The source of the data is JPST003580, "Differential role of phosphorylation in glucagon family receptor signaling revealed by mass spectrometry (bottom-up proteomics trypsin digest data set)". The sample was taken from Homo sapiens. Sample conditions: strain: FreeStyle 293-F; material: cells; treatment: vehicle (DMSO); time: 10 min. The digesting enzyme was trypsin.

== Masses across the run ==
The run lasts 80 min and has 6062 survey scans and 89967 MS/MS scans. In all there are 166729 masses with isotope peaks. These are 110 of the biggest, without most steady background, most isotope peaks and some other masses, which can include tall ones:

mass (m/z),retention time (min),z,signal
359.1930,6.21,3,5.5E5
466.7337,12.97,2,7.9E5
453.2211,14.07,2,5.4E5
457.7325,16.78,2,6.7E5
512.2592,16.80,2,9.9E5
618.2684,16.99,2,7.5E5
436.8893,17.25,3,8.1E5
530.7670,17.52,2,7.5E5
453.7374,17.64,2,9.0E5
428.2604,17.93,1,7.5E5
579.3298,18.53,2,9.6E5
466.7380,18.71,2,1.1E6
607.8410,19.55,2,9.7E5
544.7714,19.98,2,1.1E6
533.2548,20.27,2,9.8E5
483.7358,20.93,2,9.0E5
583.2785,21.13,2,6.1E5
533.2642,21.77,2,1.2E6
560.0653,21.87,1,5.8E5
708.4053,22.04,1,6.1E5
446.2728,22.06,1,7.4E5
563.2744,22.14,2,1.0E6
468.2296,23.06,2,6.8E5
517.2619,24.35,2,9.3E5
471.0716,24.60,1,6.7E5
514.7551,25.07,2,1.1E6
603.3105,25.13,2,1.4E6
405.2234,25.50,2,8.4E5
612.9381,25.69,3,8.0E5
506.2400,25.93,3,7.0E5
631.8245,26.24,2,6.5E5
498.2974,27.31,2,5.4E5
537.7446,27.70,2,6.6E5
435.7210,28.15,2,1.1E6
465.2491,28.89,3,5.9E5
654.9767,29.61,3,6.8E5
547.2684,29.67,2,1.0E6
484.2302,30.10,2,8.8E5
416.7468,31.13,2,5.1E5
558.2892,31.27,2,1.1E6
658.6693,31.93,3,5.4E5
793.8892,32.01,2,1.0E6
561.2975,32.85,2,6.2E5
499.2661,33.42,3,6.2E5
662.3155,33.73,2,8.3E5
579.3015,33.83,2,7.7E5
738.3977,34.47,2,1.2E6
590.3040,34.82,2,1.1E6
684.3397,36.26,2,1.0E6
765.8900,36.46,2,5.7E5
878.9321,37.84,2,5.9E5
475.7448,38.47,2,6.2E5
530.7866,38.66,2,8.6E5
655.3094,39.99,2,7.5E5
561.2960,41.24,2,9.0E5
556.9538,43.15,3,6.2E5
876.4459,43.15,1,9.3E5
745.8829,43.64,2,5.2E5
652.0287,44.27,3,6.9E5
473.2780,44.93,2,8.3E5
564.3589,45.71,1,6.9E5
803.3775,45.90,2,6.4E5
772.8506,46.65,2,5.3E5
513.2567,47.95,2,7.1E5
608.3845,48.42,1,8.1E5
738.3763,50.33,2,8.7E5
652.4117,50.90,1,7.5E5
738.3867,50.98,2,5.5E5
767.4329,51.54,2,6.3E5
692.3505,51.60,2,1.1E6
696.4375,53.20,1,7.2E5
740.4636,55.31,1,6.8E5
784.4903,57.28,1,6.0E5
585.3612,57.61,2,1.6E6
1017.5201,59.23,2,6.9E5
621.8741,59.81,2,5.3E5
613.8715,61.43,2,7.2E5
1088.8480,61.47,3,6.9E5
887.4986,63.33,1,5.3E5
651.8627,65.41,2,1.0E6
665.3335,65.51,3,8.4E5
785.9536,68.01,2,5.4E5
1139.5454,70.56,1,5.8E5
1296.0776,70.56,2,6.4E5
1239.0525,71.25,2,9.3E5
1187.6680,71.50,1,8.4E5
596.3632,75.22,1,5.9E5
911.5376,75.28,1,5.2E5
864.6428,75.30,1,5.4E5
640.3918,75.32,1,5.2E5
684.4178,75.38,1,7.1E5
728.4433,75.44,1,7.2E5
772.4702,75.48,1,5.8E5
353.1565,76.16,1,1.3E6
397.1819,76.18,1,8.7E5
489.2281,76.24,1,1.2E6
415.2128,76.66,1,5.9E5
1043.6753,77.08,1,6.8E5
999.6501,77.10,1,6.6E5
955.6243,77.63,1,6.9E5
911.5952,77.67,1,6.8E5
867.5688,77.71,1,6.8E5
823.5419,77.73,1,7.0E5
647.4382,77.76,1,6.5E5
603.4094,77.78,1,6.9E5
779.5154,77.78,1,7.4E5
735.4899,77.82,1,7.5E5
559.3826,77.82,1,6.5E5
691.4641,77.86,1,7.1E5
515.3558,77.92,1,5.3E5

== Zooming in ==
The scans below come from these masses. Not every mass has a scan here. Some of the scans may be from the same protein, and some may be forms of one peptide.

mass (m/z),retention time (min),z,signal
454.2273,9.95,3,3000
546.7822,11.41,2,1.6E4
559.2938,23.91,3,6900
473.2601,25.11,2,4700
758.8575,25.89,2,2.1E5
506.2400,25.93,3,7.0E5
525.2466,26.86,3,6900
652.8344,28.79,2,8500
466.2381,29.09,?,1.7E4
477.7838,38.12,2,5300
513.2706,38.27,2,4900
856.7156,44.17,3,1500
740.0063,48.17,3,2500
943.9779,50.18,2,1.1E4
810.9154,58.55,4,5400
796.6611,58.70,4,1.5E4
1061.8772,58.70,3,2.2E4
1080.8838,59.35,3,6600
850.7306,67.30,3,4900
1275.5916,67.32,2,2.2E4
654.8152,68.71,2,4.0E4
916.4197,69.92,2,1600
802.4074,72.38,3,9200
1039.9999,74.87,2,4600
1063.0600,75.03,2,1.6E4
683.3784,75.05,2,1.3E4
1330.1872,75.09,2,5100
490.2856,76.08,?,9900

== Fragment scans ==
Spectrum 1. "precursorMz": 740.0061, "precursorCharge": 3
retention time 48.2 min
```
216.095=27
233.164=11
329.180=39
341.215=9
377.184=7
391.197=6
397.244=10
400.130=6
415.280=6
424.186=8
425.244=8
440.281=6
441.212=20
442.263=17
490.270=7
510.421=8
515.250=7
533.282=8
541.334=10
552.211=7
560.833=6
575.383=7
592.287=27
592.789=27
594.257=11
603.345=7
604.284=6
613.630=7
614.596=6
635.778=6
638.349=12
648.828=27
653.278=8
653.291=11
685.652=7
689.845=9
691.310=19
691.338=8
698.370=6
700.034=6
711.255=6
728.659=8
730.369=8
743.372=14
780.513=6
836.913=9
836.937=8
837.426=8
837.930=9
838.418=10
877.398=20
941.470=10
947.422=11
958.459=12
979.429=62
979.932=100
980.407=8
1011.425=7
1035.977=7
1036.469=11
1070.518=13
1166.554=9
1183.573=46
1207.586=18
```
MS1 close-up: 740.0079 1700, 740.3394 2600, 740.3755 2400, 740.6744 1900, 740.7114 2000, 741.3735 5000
Match: FLGM(+15.99)ESC(+57.02)GIHETTFNSIMK
Probability correct: 0.90
Matched peaks: 233.164 -> a2 | 594.257 -> b5 | 604.284 -> y10²⁺ | 653.291 -> y17³⁺ | 877.398 -> y15²⁺ | 941.470 -> y8 | 947.422 -> y17-CH4SO²⁺ | 979.429 -> y17²⁺ | 979.932 -> y17²⁺ isotope | 1011.425 -> b9 | 1035.977 -> y18²⁺ | 1036.469 -> b18²⁺ | 1070.518 -> y9 | 1207.586 -> y10

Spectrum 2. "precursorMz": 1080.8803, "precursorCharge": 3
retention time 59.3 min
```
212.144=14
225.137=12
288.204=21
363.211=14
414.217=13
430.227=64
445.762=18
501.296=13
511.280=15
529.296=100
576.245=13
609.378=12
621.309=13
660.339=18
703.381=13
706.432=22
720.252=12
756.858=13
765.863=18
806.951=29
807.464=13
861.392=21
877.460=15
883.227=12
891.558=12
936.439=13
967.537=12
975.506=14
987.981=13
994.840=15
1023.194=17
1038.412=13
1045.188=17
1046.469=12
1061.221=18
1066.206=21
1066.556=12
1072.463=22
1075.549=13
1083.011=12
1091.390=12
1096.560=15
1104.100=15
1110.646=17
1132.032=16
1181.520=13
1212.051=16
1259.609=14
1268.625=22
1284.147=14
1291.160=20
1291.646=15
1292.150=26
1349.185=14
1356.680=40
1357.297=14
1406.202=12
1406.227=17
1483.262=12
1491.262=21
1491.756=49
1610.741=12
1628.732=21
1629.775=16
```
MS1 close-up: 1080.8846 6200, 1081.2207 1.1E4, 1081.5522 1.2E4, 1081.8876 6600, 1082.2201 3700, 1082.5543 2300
Match: (+57.02)-TTGIVMDSGDGVTHTVPIYEGYALPHAILR
Probability correct: 0.35
Matched peaks: 288.204 -> y2 | 430.227 -> b4 | 511.280 -> b5-H2O | 529.296 -> b5 | 609.378 -> y5 | 660.339 -> b6 | 706.432 -> y6 | 806.951 -> y14²⁺ | 975.506 -> y27³⁺ | 1104.100 -> y20²⁺ | 1110.646 -> y10 | 1291.160 -> y24²⁺ | 1356.680 -> y25²⁺ | 1406.202 -> y26²⁺ | 1491.262 -> y28²⁺ | 1491.756 -> y28²⁺ isotope | 1610.741 -> b16-H2O | 1628.732 -> b16

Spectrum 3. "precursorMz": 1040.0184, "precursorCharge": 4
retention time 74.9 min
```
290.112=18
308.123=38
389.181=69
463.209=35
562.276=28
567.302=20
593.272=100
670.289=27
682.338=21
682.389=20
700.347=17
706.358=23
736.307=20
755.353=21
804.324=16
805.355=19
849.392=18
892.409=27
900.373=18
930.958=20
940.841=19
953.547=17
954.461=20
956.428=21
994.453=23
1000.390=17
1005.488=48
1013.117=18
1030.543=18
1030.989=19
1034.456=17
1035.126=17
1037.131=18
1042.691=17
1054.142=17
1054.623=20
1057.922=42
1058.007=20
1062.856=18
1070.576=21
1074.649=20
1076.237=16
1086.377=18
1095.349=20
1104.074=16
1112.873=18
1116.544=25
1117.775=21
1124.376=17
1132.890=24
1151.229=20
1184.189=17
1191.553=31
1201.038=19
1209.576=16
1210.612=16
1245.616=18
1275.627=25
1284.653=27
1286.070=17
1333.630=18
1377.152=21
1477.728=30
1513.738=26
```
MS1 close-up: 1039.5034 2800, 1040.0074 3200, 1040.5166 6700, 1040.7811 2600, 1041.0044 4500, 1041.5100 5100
Match: (+57.02)-YSVWIGGSILASLSTFQQMWISKQEYDESGPSIVHR
Probability correct: 0.40
Matched peaks: 290.112 -> b2-H2O | 308.123 -> b2 | 389.181 -> b3-H2O | 593.272 -> b4 | 706.358 -> b5 | 1151.229 -> y31³⁺ | 1209.576 -> y20²⁺ | 1333.630 -> y22²⁺ | 1377.152 -> y23²⁺

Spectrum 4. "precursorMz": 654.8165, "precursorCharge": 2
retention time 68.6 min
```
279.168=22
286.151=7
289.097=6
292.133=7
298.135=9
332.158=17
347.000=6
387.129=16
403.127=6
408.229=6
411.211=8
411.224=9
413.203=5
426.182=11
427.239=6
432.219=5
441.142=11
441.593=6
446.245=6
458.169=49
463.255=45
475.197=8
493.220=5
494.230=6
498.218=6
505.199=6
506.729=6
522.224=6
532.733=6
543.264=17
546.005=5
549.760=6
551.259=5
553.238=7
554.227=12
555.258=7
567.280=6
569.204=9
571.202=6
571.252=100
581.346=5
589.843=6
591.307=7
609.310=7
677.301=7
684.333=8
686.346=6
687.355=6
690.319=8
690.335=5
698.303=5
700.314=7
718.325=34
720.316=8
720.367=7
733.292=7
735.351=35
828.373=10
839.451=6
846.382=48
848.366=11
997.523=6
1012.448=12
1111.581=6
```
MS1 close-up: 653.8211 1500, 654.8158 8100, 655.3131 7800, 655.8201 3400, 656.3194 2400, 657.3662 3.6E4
Match: C(+57.02)PEAIFQPSFL
Probability correct: 0.50
Close rivals: C(+57.02)PEALFQPSFL [0.50]
I/L variants: identical fragment masses.
Matched peaks for the leading candidate: 279.168 -> y2 | 332.158 -> internal PSF | 387.129 -> b3 | 411.224 -> internal PEAI | 458.169 -> b4 | 463.255 -> y4 | 553.238 -> b5-H2O | 571.252 -> b5 | 591.307 -> y5 | 686.346 -> internal PEAIFQ | 700.314 -> b6-H2O | 718.325 -> b6 | 720.367 -> y6-H2O | 828.373 -> b7-H2O | 846.382 -> b7 | 1012.448 -> b9-H2O

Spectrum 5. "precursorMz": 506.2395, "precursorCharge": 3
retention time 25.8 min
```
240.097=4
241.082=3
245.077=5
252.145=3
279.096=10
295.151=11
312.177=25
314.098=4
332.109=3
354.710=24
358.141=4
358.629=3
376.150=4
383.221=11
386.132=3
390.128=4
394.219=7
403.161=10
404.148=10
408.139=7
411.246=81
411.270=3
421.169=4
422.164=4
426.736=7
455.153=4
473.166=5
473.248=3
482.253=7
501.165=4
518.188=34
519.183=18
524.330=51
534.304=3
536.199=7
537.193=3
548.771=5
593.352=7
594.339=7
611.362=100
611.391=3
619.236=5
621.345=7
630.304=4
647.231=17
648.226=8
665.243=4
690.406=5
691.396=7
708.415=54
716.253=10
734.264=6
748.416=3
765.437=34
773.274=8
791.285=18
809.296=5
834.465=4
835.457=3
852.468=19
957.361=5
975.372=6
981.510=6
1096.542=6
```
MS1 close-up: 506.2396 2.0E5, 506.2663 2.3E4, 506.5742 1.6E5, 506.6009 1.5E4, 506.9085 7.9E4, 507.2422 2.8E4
Match: QEYDESGPSIVHR
Probability correct: 0.99
Matched peaks: 240.097 -> b2-H2O | 241.082 -> b2-NH3 | 245.077 -> internal DE | 279.096 -> internal YD | 295.151 -> y2-NH3 | 312.177 -> y2 | 314.098 -> internal DES-H2O | 332.109 -> internal DES | 354.710 -> y6²⁺ | 383.221 -> y7²⁺ | 390.128 -> internal EYD-H2O | 394.219 -> y3-NH3 | 403.161 -> b3-H2O | 404.148 -> b3-NH3 | 408.139 -> internal EYD | 411.246 -> y3 | 421.169 -> b3 | 426.736 -> y8²⁺ | 482.253 -> y9-H2O²⁺ | 518.188 -> b4-H2O | 524.330 -> y4 | 534.304 -> internal PSIVH | 536.199 -> b4 | 548.771 -> y10²⁺ | 593.352 -> y5-H2O | 594.339 -> y5-NH3 | 611.362 -> y5 | 630.304 -> y11²⁺ | 647.231 -> b5-H2O | 665.243 -> b5 | 690.406 -> y6-H2O | 708.415 -> y6 | 734.264 -> b6-H2O | 748.416 -> y7-NH3 | 765.437 -> y7 | 791.285 -> b7-H2O | 809.296 -> b7 | 834.465 -> y8-H2O | 852.468 -> y8 | 975.372 -> b9-H2O | 981.510 -> y9 | 1096.542 -> y10

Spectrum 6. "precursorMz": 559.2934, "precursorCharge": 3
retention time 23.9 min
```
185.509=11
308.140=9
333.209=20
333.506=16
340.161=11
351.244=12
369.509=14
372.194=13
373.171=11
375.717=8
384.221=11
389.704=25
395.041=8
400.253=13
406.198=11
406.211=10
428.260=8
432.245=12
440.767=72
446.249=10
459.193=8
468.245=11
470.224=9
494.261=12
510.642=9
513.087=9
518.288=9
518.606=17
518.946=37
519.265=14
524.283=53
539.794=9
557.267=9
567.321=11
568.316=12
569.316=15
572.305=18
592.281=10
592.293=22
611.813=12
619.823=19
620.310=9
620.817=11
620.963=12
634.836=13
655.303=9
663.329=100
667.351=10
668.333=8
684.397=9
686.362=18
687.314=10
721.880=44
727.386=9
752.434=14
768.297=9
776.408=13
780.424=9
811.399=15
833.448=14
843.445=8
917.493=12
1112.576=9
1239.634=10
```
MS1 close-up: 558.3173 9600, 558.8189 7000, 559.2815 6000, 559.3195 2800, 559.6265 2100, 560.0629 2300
Match: (+57.02)-KADIGVAMGIAGSDVSK
Probability correct: 0.30
Matched peaks: 333.209 -> y3 | 372.194 -> b3 | 468.245 -> b4-NH3 | 524.283 -> b5-H2O | 592.293 -> y6 | 663.329 -> y7 | 721.880 -> b15²⁺ | 776.408 -> y8 | 833.448 -> y9 | 843.445 -> b8

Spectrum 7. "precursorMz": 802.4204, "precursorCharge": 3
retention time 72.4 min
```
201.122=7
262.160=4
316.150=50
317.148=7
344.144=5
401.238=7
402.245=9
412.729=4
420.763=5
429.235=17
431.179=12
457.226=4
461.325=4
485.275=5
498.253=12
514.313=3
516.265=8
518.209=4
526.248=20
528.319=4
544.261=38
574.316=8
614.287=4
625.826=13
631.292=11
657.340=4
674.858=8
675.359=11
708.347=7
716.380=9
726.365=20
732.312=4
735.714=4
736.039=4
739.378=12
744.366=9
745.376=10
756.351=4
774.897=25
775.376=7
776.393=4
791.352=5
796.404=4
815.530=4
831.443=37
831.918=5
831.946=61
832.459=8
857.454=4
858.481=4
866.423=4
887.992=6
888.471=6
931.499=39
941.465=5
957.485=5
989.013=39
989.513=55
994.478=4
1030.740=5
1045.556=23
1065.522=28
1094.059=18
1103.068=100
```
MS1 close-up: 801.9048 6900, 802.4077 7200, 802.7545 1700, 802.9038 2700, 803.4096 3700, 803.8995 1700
Match: SLDLDSIIAEVRAQYEDIAQR
Probability correct: 0.90
Matched peaks: 201.122 -> b2 | 316.150 -> b3 | 429.235 -> b4 | 431.179 -> internal DLDS | 526.248 -> b5-H2O | 544.261 -> b5 | 631.292 -> b6 | 674.858 -> y11²⁺ | 675.359 -> y11²⁺ isotope | 726.365 -> b7-H2O | 735.714 -> y19³⁺ | 739.378 -> y12²⁺ | 744.366 -> b7 | 774.897 -> y13²⁺ | 796.404 -> p-H2O³⁺ | 831.443 -> y14²⁺ | 831.946 -> y14²⁺ isotope | 857.454 -> b8 | 887.992 -> y15²⁺ | 931.499 -> y16²⁺ | 989.013 -> y17²⁺ | 989.513 -> y17²⁺ isotope | 1045.556 -> y18²⁺ | 1094.059 -> y19-H2O²⁺ | 1103.068 -> y19²⁺

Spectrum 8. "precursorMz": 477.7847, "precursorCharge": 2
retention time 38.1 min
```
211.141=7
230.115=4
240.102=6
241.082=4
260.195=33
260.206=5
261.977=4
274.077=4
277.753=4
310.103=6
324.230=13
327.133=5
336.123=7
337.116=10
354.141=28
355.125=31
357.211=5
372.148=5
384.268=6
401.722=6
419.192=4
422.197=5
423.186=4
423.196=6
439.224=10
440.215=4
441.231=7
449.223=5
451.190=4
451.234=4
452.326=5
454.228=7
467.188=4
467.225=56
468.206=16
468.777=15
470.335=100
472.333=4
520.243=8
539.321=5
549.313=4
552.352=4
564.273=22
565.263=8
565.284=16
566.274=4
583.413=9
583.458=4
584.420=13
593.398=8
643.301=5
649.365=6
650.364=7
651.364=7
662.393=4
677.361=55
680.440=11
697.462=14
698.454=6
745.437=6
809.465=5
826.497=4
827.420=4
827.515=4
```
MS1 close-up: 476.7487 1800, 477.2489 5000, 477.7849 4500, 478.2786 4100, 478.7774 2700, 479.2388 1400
Match: QENLPILK
Probability correct: 0.99
Matched peaks: 211.141 -> internal LP | 241.082 -> b2-NH3 | 260.195 -> y2 | 354.141 -> b3-H2O | 355.125 -> b3-NH3 | 372.148 -> b3 | 454.228 -> internal ENLP | 467.225 -> b4-H2O | 468.206 -> b4-NH3 | 468.777 -> p-H2O²⁺ | 470.335 -> y4 | 564.273 -> b5-H2O | 583.413 -> y5 | 677.361 -> b6-H2O | 809.465 -> y7-NH3 | 826.497 -> y7

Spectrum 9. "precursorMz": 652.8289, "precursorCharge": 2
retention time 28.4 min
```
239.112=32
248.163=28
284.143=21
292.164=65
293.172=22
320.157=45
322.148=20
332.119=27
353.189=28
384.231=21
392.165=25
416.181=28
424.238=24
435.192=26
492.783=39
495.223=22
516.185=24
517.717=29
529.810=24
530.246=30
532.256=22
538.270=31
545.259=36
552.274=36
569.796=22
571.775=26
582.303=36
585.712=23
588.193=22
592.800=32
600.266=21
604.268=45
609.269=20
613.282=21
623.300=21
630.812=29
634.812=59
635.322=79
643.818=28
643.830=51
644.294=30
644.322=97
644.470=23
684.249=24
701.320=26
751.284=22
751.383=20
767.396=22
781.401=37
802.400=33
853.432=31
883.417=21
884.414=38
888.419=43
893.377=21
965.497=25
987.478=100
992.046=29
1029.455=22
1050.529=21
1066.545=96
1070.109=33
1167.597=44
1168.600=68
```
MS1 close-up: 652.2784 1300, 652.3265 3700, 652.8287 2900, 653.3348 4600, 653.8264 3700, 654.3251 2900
Match: HTTIESVDFQK
Probability correct: 0.60
Matched peaks: 239.112 -> b2 | 322.148 -> b3-H2O | 644.322 -> p-NH3²⁺ | 883.417 -> b8 | 965.497 -> y8 | 1066.545 -> y9 | 1167.597 -> y10

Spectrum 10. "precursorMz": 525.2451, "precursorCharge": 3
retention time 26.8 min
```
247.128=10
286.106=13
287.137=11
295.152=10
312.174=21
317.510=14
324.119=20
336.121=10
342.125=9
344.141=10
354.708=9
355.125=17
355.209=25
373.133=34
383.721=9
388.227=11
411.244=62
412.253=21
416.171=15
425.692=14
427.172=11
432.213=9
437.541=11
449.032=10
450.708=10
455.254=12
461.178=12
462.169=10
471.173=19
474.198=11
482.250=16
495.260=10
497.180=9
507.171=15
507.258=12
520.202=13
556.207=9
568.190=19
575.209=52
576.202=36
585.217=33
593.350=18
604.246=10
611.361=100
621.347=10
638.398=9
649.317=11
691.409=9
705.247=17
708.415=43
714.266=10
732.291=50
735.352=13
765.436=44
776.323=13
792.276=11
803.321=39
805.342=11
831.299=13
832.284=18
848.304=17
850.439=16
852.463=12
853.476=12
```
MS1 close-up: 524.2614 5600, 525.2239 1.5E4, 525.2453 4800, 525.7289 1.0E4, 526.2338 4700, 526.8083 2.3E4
Against scan 5, the neutral mass is about 57.02 Da heavier. Recurring here: scan 5's y2, y3, y5, y6, y6²⁺, y7 and y8.
Match: (+57.02)-QEYDESGPSIVHR
Probability correct: 0.60
Close rivals: QE(+57.02)YDESGPSIVHR [0.05]; QEYD(+57.02)ESGPSIVHR [0.05]
The peaks do not settle the modification site.
Matched peaks for the leading candidate: 287.137 -> a2 | 295.152 -> y2-NH3 | 312.174 -> y2 | 354.708 -> y6²⁺ | 411.244 -> y3 | 482.250 -> y9-H2O²⁺ | 575.209 -> b4-H2O | 576.202 -> b4-NH3 | 593.350 -> y5-H2O | 611.361 -> y5 | 705.247 -> b5-NH3 | 708.415 -> y6 | 765.436 -> y7 | 792.276 -> b6-NH3 | 848.304 -> b7-H2O | 852.463 -> y8

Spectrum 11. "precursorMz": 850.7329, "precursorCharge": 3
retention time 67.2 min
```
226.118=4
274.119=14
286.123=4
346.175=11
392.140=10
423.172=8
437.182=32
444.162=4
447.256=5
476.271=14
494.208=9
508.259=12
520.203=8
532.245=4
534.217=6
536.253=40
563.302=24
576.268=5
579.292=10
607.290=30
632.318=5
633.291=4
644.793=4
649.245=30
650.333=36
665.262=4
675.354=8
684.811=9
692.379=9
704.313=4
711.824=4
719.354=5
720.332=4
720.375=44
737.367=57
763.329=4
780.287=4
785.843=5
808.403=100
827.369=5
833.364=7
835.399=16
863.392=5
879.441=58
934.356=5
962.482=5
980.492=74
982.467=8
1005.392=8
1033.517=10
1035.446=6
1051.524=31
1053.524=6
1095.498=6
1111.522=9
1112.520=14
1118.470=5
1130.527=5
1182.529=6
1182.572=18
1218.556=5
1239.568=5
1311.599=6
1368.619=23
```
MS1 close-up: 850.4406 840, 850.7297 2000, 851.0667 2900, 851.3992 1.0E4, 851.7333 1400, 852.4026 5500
Match: LC(+57.02)YVALDFEQEMATAASSSSLEK
Probability correct: 0.99
Matched peaks: 274.119 -> b2 | 423.172 -> internal C(+57.02)YV | 437.182 -> b3 | 447.256 -> internal YVAL | 476.271 -> y4 | 494.208 -> internal C(+57.02)YVA | 508.259 -> a4 | 520.203 -> internal DFEQ | 534.217 -> internal FEQE | 536.253 -> b4 | 563.302 -> y5 | 579.292 -> a5 | 607.290 -> b5 | 632.318 -> y6-H2O | 650.333 -> y6 | 692.379 -> a6 | 711.824 -> y14-NH3²⁺ | 719.354 -> y7-H2O | 720.332 -> y14²⁺ | 720.375 -> b6 | 737.367 -> y7 | 808.403 -> y8 | 835.399 -> b7 | 879.441 -> y9 | 962.482 -> y10-H2O | 980.492 -> y10 | 982.467 -> b8 | 1033.517 -> y11-H2O | 1051.524 -> y11 | 1111.522 -> b9 | 1130.527 -> y21-NH3²⁺ | 1182.572 -> y12 | 1239.568 -> b10 | 1311.599 -> y13 | 1368.619 -> b11

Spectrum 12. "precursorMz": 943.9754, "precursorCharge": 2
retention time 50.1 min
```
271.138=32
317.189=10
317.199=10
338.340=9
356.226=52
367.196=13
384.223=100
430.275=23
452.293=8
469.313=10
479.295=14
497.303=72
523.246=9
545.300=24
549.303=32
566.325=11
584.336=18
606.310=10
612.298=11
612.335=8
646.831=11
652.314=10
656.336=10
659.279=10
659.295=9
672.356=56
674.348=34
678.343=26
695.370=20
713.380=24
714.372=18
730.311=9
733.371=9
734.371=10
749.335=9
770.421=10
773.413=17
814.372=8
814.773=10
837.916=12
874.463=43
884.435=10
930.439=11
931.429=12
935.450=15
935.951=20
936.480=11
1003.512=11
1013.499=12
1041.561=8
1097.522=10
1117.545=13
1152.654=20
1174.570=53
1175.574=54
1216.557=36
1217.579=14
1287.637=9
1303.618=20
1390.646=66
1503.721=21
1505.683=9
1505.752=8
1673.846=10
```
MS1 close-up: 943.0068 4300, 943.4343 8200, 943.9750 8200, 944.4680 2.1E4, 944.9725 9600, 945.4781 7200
Match: (+57.02)-GVGIISEGNETVEDIAAR
Probability correct: 0.70
Matched peaks: 271.138 -> b3 | 317.189 -> y3 | 356.226 -> a4 | 384.223 -> b4 | 430.275 -> y4 | 469.313 -> a5 | 479.295 -> b5-H2O | 497.303 -> b5 | 545.300 -> y5 | 566.325 -> b6-H2O | 584.336 -> b6 | 652.314 -> y12²⁺ | 656.336 -> y6-H2O | 674.348 -> y6 | 695.370 -> b7-H2O | 713.380 -> b7 | 773.413 -> y7 | 874.463 -> y8 | 884.435 -> b9 | 935.450 -> p-NH3²⁺ | 935.951 -> p-NH3²⁺ isotope | 1003.512 -> y9 | 1013.499 -> b10 | 1097.522 -> b11-NH3 | 1117.545 -> y10 | 1174.570 -> y11 | 1175.574 -> y11 isotope | 1303.618 -> y12 | 1390.646 -> y13 | 1503.721 -> y14 | 1673.846 -> y16

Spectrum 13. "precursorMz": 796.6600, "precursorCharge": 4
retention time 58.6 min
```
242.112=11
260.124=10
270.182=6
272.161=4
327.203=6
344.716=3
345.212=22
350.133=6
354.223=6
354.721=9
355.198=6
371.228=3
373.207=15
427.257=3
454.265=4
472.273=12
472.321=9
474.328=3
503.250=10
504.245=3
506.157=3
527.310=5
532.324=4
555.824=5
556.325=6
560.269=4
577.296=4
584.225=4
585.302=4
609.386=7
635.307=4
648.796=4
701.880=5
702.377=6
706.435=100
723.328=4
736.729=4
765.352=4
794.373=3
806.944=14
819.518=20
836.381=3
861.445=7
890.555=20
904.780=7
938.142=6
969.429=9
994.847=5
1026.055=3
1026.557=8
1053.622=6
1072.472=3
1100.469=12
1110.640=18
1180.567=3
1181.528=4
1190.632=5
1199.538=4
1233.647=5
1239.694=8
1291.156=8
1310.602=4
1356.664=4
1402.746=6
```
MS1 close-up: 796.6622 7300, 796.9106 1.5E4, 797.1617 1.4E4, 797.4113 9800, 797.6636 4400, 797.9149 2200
Match: TTGIVMDSGDGVTHTVPIYEGYALPHAILR
Probability correct: 0.99
Matched peaks: 242.112 -> b3-H2O | 260.124 -> b3 | 270.182 -> internal GIV | 272.161 -> internal TGI | 345.212 -> y6-NH3²⁺ | 350.133 -> internal YEG | 355.198 -> b4-H2O | 371.228 -> internal TGIV | 373.207 -> b4 | 454.265 -> b5-H2O | 472.273 -> b5 | 472.321 -> y4 | 503.250 -> internal PIYE | 527.310 -> y9²⁺ | 532.324 -> internal PHAIL | 555.824 -> y10²⁺ | 556.325 -> y10²⁺ isotope | 560.269 -> internal PIYEG | 585.302 -> b6-H2O | 609.386 -> y5 | 701.880 -> y12²⁺ | 702.377 -> y12²⁺ isotope | 706.435 -> y6 | 723.328 -> internal PIYEGY | 806.944 -> y14²⁺ | 819.518 -> y7 | 890.555 -> y8 | 1026.055 -> y18²⁺ | 1026.557 -> y18²⁺ isotope | 1053.622 -> y9 | 1110.640 -> y10 | 1233.647 -> y23²⁺ | 1239.694 -> y11 | 1291.156 -> y24²⁺ | 1356.664 -> b26²⁺ | 1402.746 -> y12

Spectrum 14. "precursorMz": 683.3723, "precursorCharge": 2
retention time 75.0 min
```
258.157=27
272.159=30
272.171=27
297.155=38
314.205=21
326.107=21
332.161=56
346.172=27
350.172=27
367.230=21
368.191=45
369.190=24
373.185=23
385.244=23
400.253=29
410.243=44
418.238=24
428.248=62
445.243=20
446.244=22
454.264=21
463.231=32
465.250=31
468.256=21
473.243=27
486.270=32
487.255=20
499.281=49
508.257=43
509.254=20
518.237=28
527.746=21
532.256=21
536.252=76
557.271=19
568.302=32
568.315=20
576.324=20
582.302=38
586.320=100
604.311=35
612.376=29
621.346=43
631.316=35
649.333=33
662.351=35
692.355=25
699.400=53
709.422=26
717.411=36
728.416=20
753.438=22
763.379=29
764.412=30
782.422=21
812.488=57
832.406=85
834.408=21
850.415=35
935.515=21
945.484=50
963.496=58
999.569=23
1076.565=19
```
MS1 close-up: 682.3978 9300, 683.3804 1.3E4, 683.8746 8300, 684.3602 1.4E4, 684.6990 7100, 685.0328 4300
Match: YSVWIGGSILASL
Probability correct: 0.99
Matched peaks: 272.159 -> y3-H2O | 314.205 -> internal SIL | 332.161 -> b3-H2O | 350.172 -> b3 | 373.185 -> internal SVW | 385.244 -> y4-H2O | 486.270 -> internal SVWI | 508.257 -> a4 | 518.237 -> b4-H2O | 536.252 -> b4 | 631.316 -> b5-H2O | 649.333 -> b5 | 699.400 -> y8-H2O | 717.411 -> y8 | 763.379 -> b7 | 812.488 -> y9-H2O | 832.406 -> b8-H2O | 850.415 -> b8 | 945.484 -> b9-H2O | 963.496 -> b9 | 1076.565 -> b10

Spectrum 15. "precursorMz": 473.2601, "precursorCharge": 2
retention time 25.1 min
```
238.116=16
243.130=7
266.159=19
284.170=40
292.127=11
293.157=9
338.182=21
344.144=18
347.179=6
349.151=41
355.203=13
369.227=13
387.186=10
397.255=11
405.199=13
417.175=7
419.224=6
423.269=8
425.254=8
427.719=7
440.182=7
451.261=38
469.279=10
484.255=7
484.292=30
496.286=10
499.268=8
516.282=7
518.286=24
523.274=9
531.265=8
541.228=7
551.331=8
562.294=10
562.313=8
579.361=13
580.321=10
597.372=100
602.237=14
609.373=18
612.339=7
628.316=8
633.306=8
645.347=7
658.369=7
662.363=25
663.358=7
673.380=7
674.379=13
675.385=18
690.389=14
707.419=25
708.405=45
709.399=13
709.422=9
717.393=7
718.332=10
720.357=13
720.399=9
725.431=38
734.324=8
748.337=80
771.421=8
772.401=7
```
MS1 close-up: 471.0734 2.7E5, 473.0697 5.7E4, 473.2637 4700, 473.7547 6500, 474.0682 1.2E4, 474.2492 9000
Match: (+57.02)-YQLSIHK
Probability correct: 0.85
Matched peaks: 266.159 -> y2-H2O | 284.170 -> y2 | 338.182 -> internal SIH | 349.151 -> b2 | 397.255 -> y3 | 484.292 -> y4 | 579.361 -> y5-H2O | 597.372 -> y5 | 707.419 -> y6-H2O | 708.405 -> y6-NH3 | 725.431 -> y6

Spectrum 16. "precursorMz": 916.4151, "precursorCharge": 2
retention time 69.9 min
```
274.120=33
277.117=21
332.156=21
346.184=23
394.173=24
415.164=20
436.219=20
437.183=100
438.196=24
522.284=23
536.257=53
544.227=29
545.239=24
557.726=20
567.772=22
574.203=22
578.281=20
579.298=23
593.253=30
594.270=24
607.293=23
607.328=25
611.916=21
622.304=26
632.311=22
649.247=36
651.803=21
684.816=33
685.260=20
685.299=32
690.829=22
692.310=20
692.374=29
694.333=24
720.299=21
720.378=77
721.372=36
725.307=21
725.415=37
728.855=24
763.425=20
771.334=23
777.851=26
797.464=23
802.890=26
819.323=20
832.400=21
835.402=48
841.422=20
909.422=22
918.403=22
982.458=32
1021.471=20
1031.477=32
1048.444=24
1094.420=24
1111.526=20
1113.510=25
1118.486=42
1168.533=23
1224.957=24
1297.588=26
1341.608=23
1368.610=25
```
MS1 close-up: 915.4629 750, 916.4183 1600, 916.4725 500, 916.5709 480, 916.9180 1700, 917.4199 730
Compared with scan 11, the neutral mass is about 718.36 Da lighter. Shared peaks include that scan's b3, b4, b5, b6, b7, b8, b9 and b11.
Match: LC(+57.02)YVALDFEQEMATAA
Probability correct: 0.99
Matched peaks: 274.120 -> b2 | 437.183 -> b3 | 536.257 -> b4 | 579.298 -> a5 | 593.253 -> y6 | 607.293 -> b5 | 692.374 -> a6 | 720.378 -> b6 | 835.402 -> b7 | 982.458 -> b8 | 1111.526 -> b9 | 1368.610 -> b11

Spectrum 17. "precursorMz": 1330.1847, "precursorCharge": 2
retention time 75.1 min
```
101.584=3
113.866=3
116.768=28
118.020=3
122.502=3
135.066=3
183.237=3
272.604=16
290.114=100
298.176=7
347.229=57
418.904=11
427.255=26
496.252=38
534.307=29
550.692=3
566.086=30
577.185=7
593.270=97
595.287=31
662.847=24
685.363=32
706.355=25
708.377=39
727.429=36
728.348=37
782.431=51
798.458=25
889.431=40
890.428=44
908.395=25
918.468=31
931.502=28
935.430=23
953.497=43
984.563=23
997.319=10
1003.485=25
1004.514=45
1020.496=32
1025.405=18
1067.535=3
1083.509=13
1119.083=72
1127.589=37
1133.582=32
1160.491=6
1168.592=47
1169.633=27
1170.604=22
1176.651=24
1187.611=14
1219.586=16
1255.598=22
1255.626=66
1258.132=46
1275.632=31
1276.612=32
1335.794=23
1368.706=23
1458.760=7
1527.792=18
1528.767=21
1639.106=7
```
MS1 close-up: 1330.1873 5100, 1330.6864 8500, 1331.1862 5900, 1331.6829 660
Match: (+57.02)-YSVWIGGSILASLSTFQQMWISK
Probability correct: 0.40
Matched peaks: 290.114 -> b2-H2O | 347.229 -> y3 | 593.270 -> b4 | 706.355 -> b5 | 889.431 -> b8-H2O | 890.428 -> b8-H2O isotope | 1020.496 -> b9 | 1067.535 -> y8 | 1133.582 -> b10 | 1168.592 -> y9 | 1255.626 -> y10 | 1368.706 -> y11

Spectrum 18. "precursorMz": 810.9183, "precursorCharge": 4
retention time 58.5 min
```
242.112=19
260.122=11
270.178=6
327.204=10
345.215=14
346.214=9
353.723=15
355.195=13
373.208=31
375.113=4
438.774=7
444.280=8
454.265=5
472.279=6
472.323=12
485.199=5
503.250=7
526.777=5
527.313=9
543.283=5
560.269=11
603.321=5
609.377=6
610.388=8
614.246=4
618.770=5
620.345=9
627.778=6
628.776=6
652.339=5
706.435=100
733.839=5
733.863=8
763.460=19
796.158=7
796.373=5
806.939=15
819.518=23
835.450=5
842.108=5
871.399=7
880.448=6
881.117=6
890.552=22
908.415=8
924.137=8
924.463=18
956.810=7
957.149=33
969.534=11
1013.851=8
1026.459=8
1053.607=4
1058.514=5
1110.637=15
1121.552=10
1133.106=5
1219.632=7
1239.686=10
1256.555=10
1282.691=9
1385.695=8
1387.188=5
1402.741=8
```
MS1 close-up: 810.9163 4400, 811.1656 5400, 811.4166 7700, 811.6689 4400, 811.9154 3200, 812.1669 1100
Match: TTGIVMDSGDGVTH(+57.02)TVPIYEGYALPHAILR
Probability correct: 0.25
Close rivals: TTGIVMDSGD(+57.02)GVTHTVPIYEGYALPHAILR [0.05]; TTGIVMD(+57.02)SGDGVTHTVPIYEGYALPHAILR [0.05]
The peaks do not settle the modification site.
Matched peaks for the leading candidate: 242.112 -> b3-H2O | 260.122 -> b3 | 270.178 -> internal GIV | 345.215 -> y6-NH3²⁺ | 353.723 -> y6²⁺ | 355.195 -> b4-H2O | 373.208 -> b4 | 375.113 -> internal DSGD | 444.280 -> a5 | 454.265 -> b5-H2O | 472.279 -> b5 | 472.323 -> y4 | 503.250 -> internal PIYE | 527.313 -> y9²⁺ | 560.269 -> internal PIYEG | 603.321 -> b6 | 609.377 -> y5 | 620.345 -> y11²⁺ | 706.435 -> y6 | 806.939 -> y14²⁺ | 819.518 -> y7 | 890.552 -> y8 | 956.810 -> y26³⁺ | 1053.607 -> y9 | 1110.637 -> y10 | 1239.686 -> y11 | 1385.695 -> y12-NH3 | 1402.741 -> y12

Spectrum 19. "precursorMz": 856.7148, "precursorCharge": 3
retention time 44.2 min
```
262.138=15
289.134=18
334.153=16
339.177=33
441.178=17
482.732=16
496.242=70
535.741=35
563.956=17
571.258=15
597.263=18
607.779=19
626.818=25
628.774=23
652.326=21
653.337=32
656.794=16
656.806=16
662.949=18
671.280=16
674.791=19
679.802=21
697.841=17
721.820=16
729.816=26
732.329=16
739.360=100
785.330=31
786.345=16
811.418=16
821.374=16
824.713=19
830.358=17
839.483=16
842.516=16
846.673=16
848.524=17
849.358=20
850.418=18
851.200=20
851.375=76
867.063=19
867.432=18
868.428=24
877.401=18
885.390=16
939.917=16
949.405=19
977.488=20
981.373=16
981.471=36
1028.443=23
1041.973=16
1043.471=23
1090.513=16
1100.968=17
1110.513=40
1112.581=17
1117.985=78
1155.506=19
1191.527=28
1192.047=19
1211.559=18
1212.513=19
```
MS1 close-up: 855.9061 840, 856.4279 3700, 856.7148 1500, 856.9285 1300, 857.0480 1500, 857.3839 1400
Match: WFDNQIHEADTTENQSGVSFDK
Probability correct: 0.99
Matched peaks: 262.138 -> y2 | 334.153 -> b2 | 496.242 -> y4 | 535.741 -> b8²⁺ | 571.258 -> b9²⁺ | 628.774 -> b10²⁺ | 652.326 -> y6 | 656.806 -> y12²⁺ | 729.816 -> b12²⁺ | 739.360 -> y7 | 785.330 -> b13-H2O²⁺ | 786.345 -> b6-H2O | 851.375 -> b14²⁺ | 867.432 -> y8 | 981.471 -> y9 | 1028.443 -> b18-NH3²⁺ | 1110.513 -> y10 | 1117.985 -> y20²⁺ | 1191.527 -> y21²⁺ | 1211.559 -> y11

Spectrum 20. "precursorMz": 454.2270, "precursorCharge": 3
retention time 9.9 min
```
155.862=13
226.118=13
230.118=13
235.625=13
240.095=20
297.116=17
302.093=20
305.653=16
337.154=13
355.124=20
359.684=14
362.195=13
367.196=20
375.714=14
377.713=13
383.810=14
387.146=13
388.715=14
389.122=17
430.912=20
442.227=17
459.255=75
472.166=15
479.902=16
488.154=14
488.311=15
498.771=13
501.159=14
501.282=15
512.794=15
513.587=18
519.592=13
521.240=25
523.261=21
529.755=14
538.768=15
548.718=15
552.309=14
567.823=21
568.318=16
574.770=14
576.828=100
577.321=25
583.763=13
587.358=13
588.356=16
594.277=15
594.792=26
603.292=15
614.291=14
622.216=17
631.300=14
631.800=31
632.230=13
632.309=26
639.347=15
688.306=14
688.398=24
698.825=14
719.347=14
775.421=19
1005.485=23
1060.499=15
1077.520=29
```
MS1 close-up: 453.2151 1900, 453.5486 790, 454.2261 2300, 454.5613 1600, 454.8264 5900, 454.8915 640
Match: VGQADDSTKPTNK
Probability correct: 0.99
Matched peaks: 442.227 -> y4-NH3 | 459.255 -> y4 | 529.755 -> y10-H2O²⁺ | 538.768 -> y10²⁺ | 587.358 -> y5 | 594.277 -> y11-NH3²⁺ | 631.300 -> y12²⁺ | 688.398 -> y6 | 775.421 -> y7 | 1005.485 -> y9

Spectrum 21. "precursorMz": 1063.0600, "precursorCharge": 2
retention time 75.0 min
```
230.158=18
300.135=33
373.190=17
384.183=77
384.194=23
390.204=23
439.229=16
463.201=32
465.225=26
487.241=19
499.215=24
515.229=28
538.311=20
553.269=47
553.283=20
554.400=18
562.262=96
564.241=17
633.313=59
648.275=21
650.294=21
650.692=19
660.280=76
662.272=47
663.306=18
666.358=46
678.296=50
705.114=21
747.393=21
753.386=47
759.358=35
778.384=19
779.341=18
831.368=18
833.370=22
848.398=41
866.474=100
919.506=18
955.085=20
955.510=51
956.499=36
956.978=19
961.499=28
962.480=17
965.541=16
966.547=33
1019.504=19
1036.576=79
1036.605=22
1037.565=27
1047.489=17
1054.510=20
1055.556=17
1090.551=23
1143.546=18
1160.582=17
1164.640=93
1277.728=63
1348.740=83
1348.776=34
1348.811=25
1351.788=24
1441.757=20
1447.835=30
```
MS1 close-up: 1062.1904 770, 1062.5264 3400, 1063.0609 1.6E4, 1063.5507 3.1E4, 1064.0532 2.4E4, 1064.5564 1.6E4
Match: NTPAMYVAIQAVLSLYASGR
Probability correct: 0.99
Matched peaks: 373.190 -> y4-NH3 | 384.183 -> b4 | 390.204 -> y4 | 463.201 -> internal PAMY | 515.229 -> b5 | 553.269 -> y5 | 650.294 -> a6 | 660.280 -> b6-H2O | 666.358 -> y6 | 678.296 -> b6 | 753.386 -> y7 | 759.358 -> b7-H2O | 831.368 -> b8-NH3 | 848.398 -> b8 | 866.474 -> y8 | 955.510 -> y18²⁺ | 961.499 -> b9 | 965.541 -> y9 | 1036.576 -> y10 | 1143.546 -> b11-NH3 | 1160.582 -> b11 | 1164.640 -> y11 | 1277.728 -> y12 | 1348.776 -> y13 | 1441.757 -> b14-H2O | 1447.835 -> y14

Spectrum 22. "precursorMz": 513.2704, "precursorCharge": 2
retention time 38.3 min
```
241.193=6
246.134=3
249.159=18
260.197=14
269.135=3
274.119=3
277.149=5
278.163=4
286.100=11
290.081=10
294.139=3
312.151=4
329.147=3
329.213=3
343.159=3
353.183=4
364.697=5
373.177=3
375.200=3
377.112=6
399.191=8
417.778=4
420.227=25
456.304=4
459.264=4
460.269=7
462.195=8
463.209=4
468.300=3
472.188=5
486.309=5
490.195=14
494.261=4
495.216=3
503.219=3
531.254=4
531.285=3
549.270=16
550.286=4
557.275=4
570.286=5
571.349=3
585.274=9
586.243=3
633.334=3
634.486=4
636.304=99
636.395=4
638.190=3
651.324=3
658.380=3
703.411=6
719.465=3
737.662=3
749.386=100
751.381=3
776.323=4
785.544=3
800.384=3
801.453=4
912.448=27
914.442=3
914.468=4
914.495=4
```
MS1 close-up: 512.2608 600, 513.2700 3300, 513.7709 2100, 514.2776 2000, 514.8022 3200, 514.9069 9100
Match: LYISEC(+57.02)LK
Probability correct: 0.99
Matched peaks: 249.159 -> a2 | 260.197 -> y2 | 290.081 -> internal EC(+57.02) | 375.200 -> y6²⁺ | 377.112 -> internal SEC(+57.02) | 420.227 -> y3 | 459.264 -> b4-H2O | 490.195 -> internal ISEC(+57.02) | 531.254 -> y4-H2O | 549.270 -> y4 | 636.304 -> y5 | 749.386 -> y6 | 912.448 -> y7

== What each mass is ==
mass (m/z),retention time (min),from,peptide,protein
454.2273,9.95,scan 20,VGQADDSTKPTNK,NUP214
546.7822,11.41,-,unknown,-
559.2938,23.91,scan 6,(+57.02)-KADIGVAMGIAGSDVSK (only a guess),"ATP1A1 (or a close relative), if the peptide is right"
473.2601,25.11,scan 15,(+57.02)-YQLSIHK,ATP1A1
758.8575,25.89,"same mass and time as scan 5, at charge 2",QEYDESGPSIVHR,ACTG1 (or a close relative)
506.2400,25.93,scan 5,QEYDESGPSIVHR,ACTG1 (or a close relative)
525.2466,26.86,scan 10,(+57.02)-QEYDESGPSIVHR (uncertain),"ACTG1 (or a close relative), if the peptide is right"
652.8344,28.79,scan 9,HTTIESVDFQK (uncertain),"SERPINB12, if the peptide is right"
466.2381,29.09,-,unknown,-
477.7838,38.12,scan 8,QENLPILK,ATP1A1
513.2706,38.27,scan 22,LYISEC(+57.02)LK,ARPC3
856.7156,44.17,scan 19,WFDNQIHEADTTENQSGVSFDK,ATP1A1
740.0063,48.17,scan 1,FLGM(+15.99)ESC(+57.02)GIHETTFNSIMK,ACTG1 (or a close relative)
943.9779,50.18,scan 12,(+57.02)-GVGIISEGNETVEDIAAR (uncertain),"ATP1A1 (or a close relative), if the peptide is right"
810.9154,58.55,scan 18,TTGIVMDSGDGVTH(+57.02)TVPIYEGYALPHAILR (only a guess),"ACTG1 (or a close relative), if the peptide is right"
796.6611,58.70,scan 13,TTGIVMDSGDGVTHTVPIYEGYALPHAILR,ACTG1 (or a close relative)
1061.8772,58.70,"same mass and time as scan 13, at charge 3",TTGIVMDSGDGVTHTVPIYEGYALPHAILR,ACTG1 (or a close relative)
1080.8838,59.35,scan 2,(+57.02)-TTGIVMDSGDGVTHTVPIYEGYALPHAILR (only a guess),"ACTG1 (or a close relative), if the peptide is right"
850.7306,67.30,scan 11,LC(+57.02)YVALDFEQEMATAASSSSLEK,ACTG1 (or a close relative)
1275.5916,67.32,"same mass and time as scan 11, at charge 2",LC(+57.02)YVALDFEQEMATAASSSSLEK,ACTG1 (or a close relative)
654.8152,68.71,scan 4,C(+57.02)PEAIFQPSFL (I or L uncertain),ACTG1 (or a close relative)
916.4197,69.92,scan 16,LC(+57.02)YVALDFEQEMATAA,ACTG1 (or a close relative)
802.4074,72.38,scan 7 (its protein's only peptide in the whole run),SLDLDSIIAEVRAQYEDIAQR,"KRT3 (or a close relative), a contaminant (rests on one peptide)"
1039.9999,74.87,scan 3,(+57.02)-YSVWIGGSILASLSTFQQMWISKQEYDESGPSIVHR (only a guess),"ACTG1 (or a close relative), if the peptide is right"
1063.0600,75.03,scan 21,NTPAMYVAIQAVLSLYASGR,ACTG1 (or a close relative)
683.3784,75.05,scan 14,YSVWIGGSILASL,ACTG1 (or a close relative)
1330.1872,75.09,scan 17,(+57.02)-YSVWIGGSILASLSTFQQMWISK (only a guess),"ACTG1 (or a close relative), if the peptide is right"
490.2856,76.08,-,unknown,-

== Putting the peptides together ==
- Scans 1, 4, 5, 11, 13, 14, 16 and 21: 8 peptides of Actin, cytoplasmic 2 (ACTG1, P63261). These scans cover residues 128-177, 216-238, 257-284, 337-349 and 360-372 of its 375 residues. Each could also come from a close relative. Scans 2, 3, 10, 17 and 18 may belong here too.
- Scans 8, 15 and 19: 3 peptides of Sodium/potassium-transporting ATPase subunit alpha-1 (ATP1A1, P05023). These scans cover residues 392-413, 437-444 and 488-494 of its 1023 residues. Scans 6 and 12 may belong here too.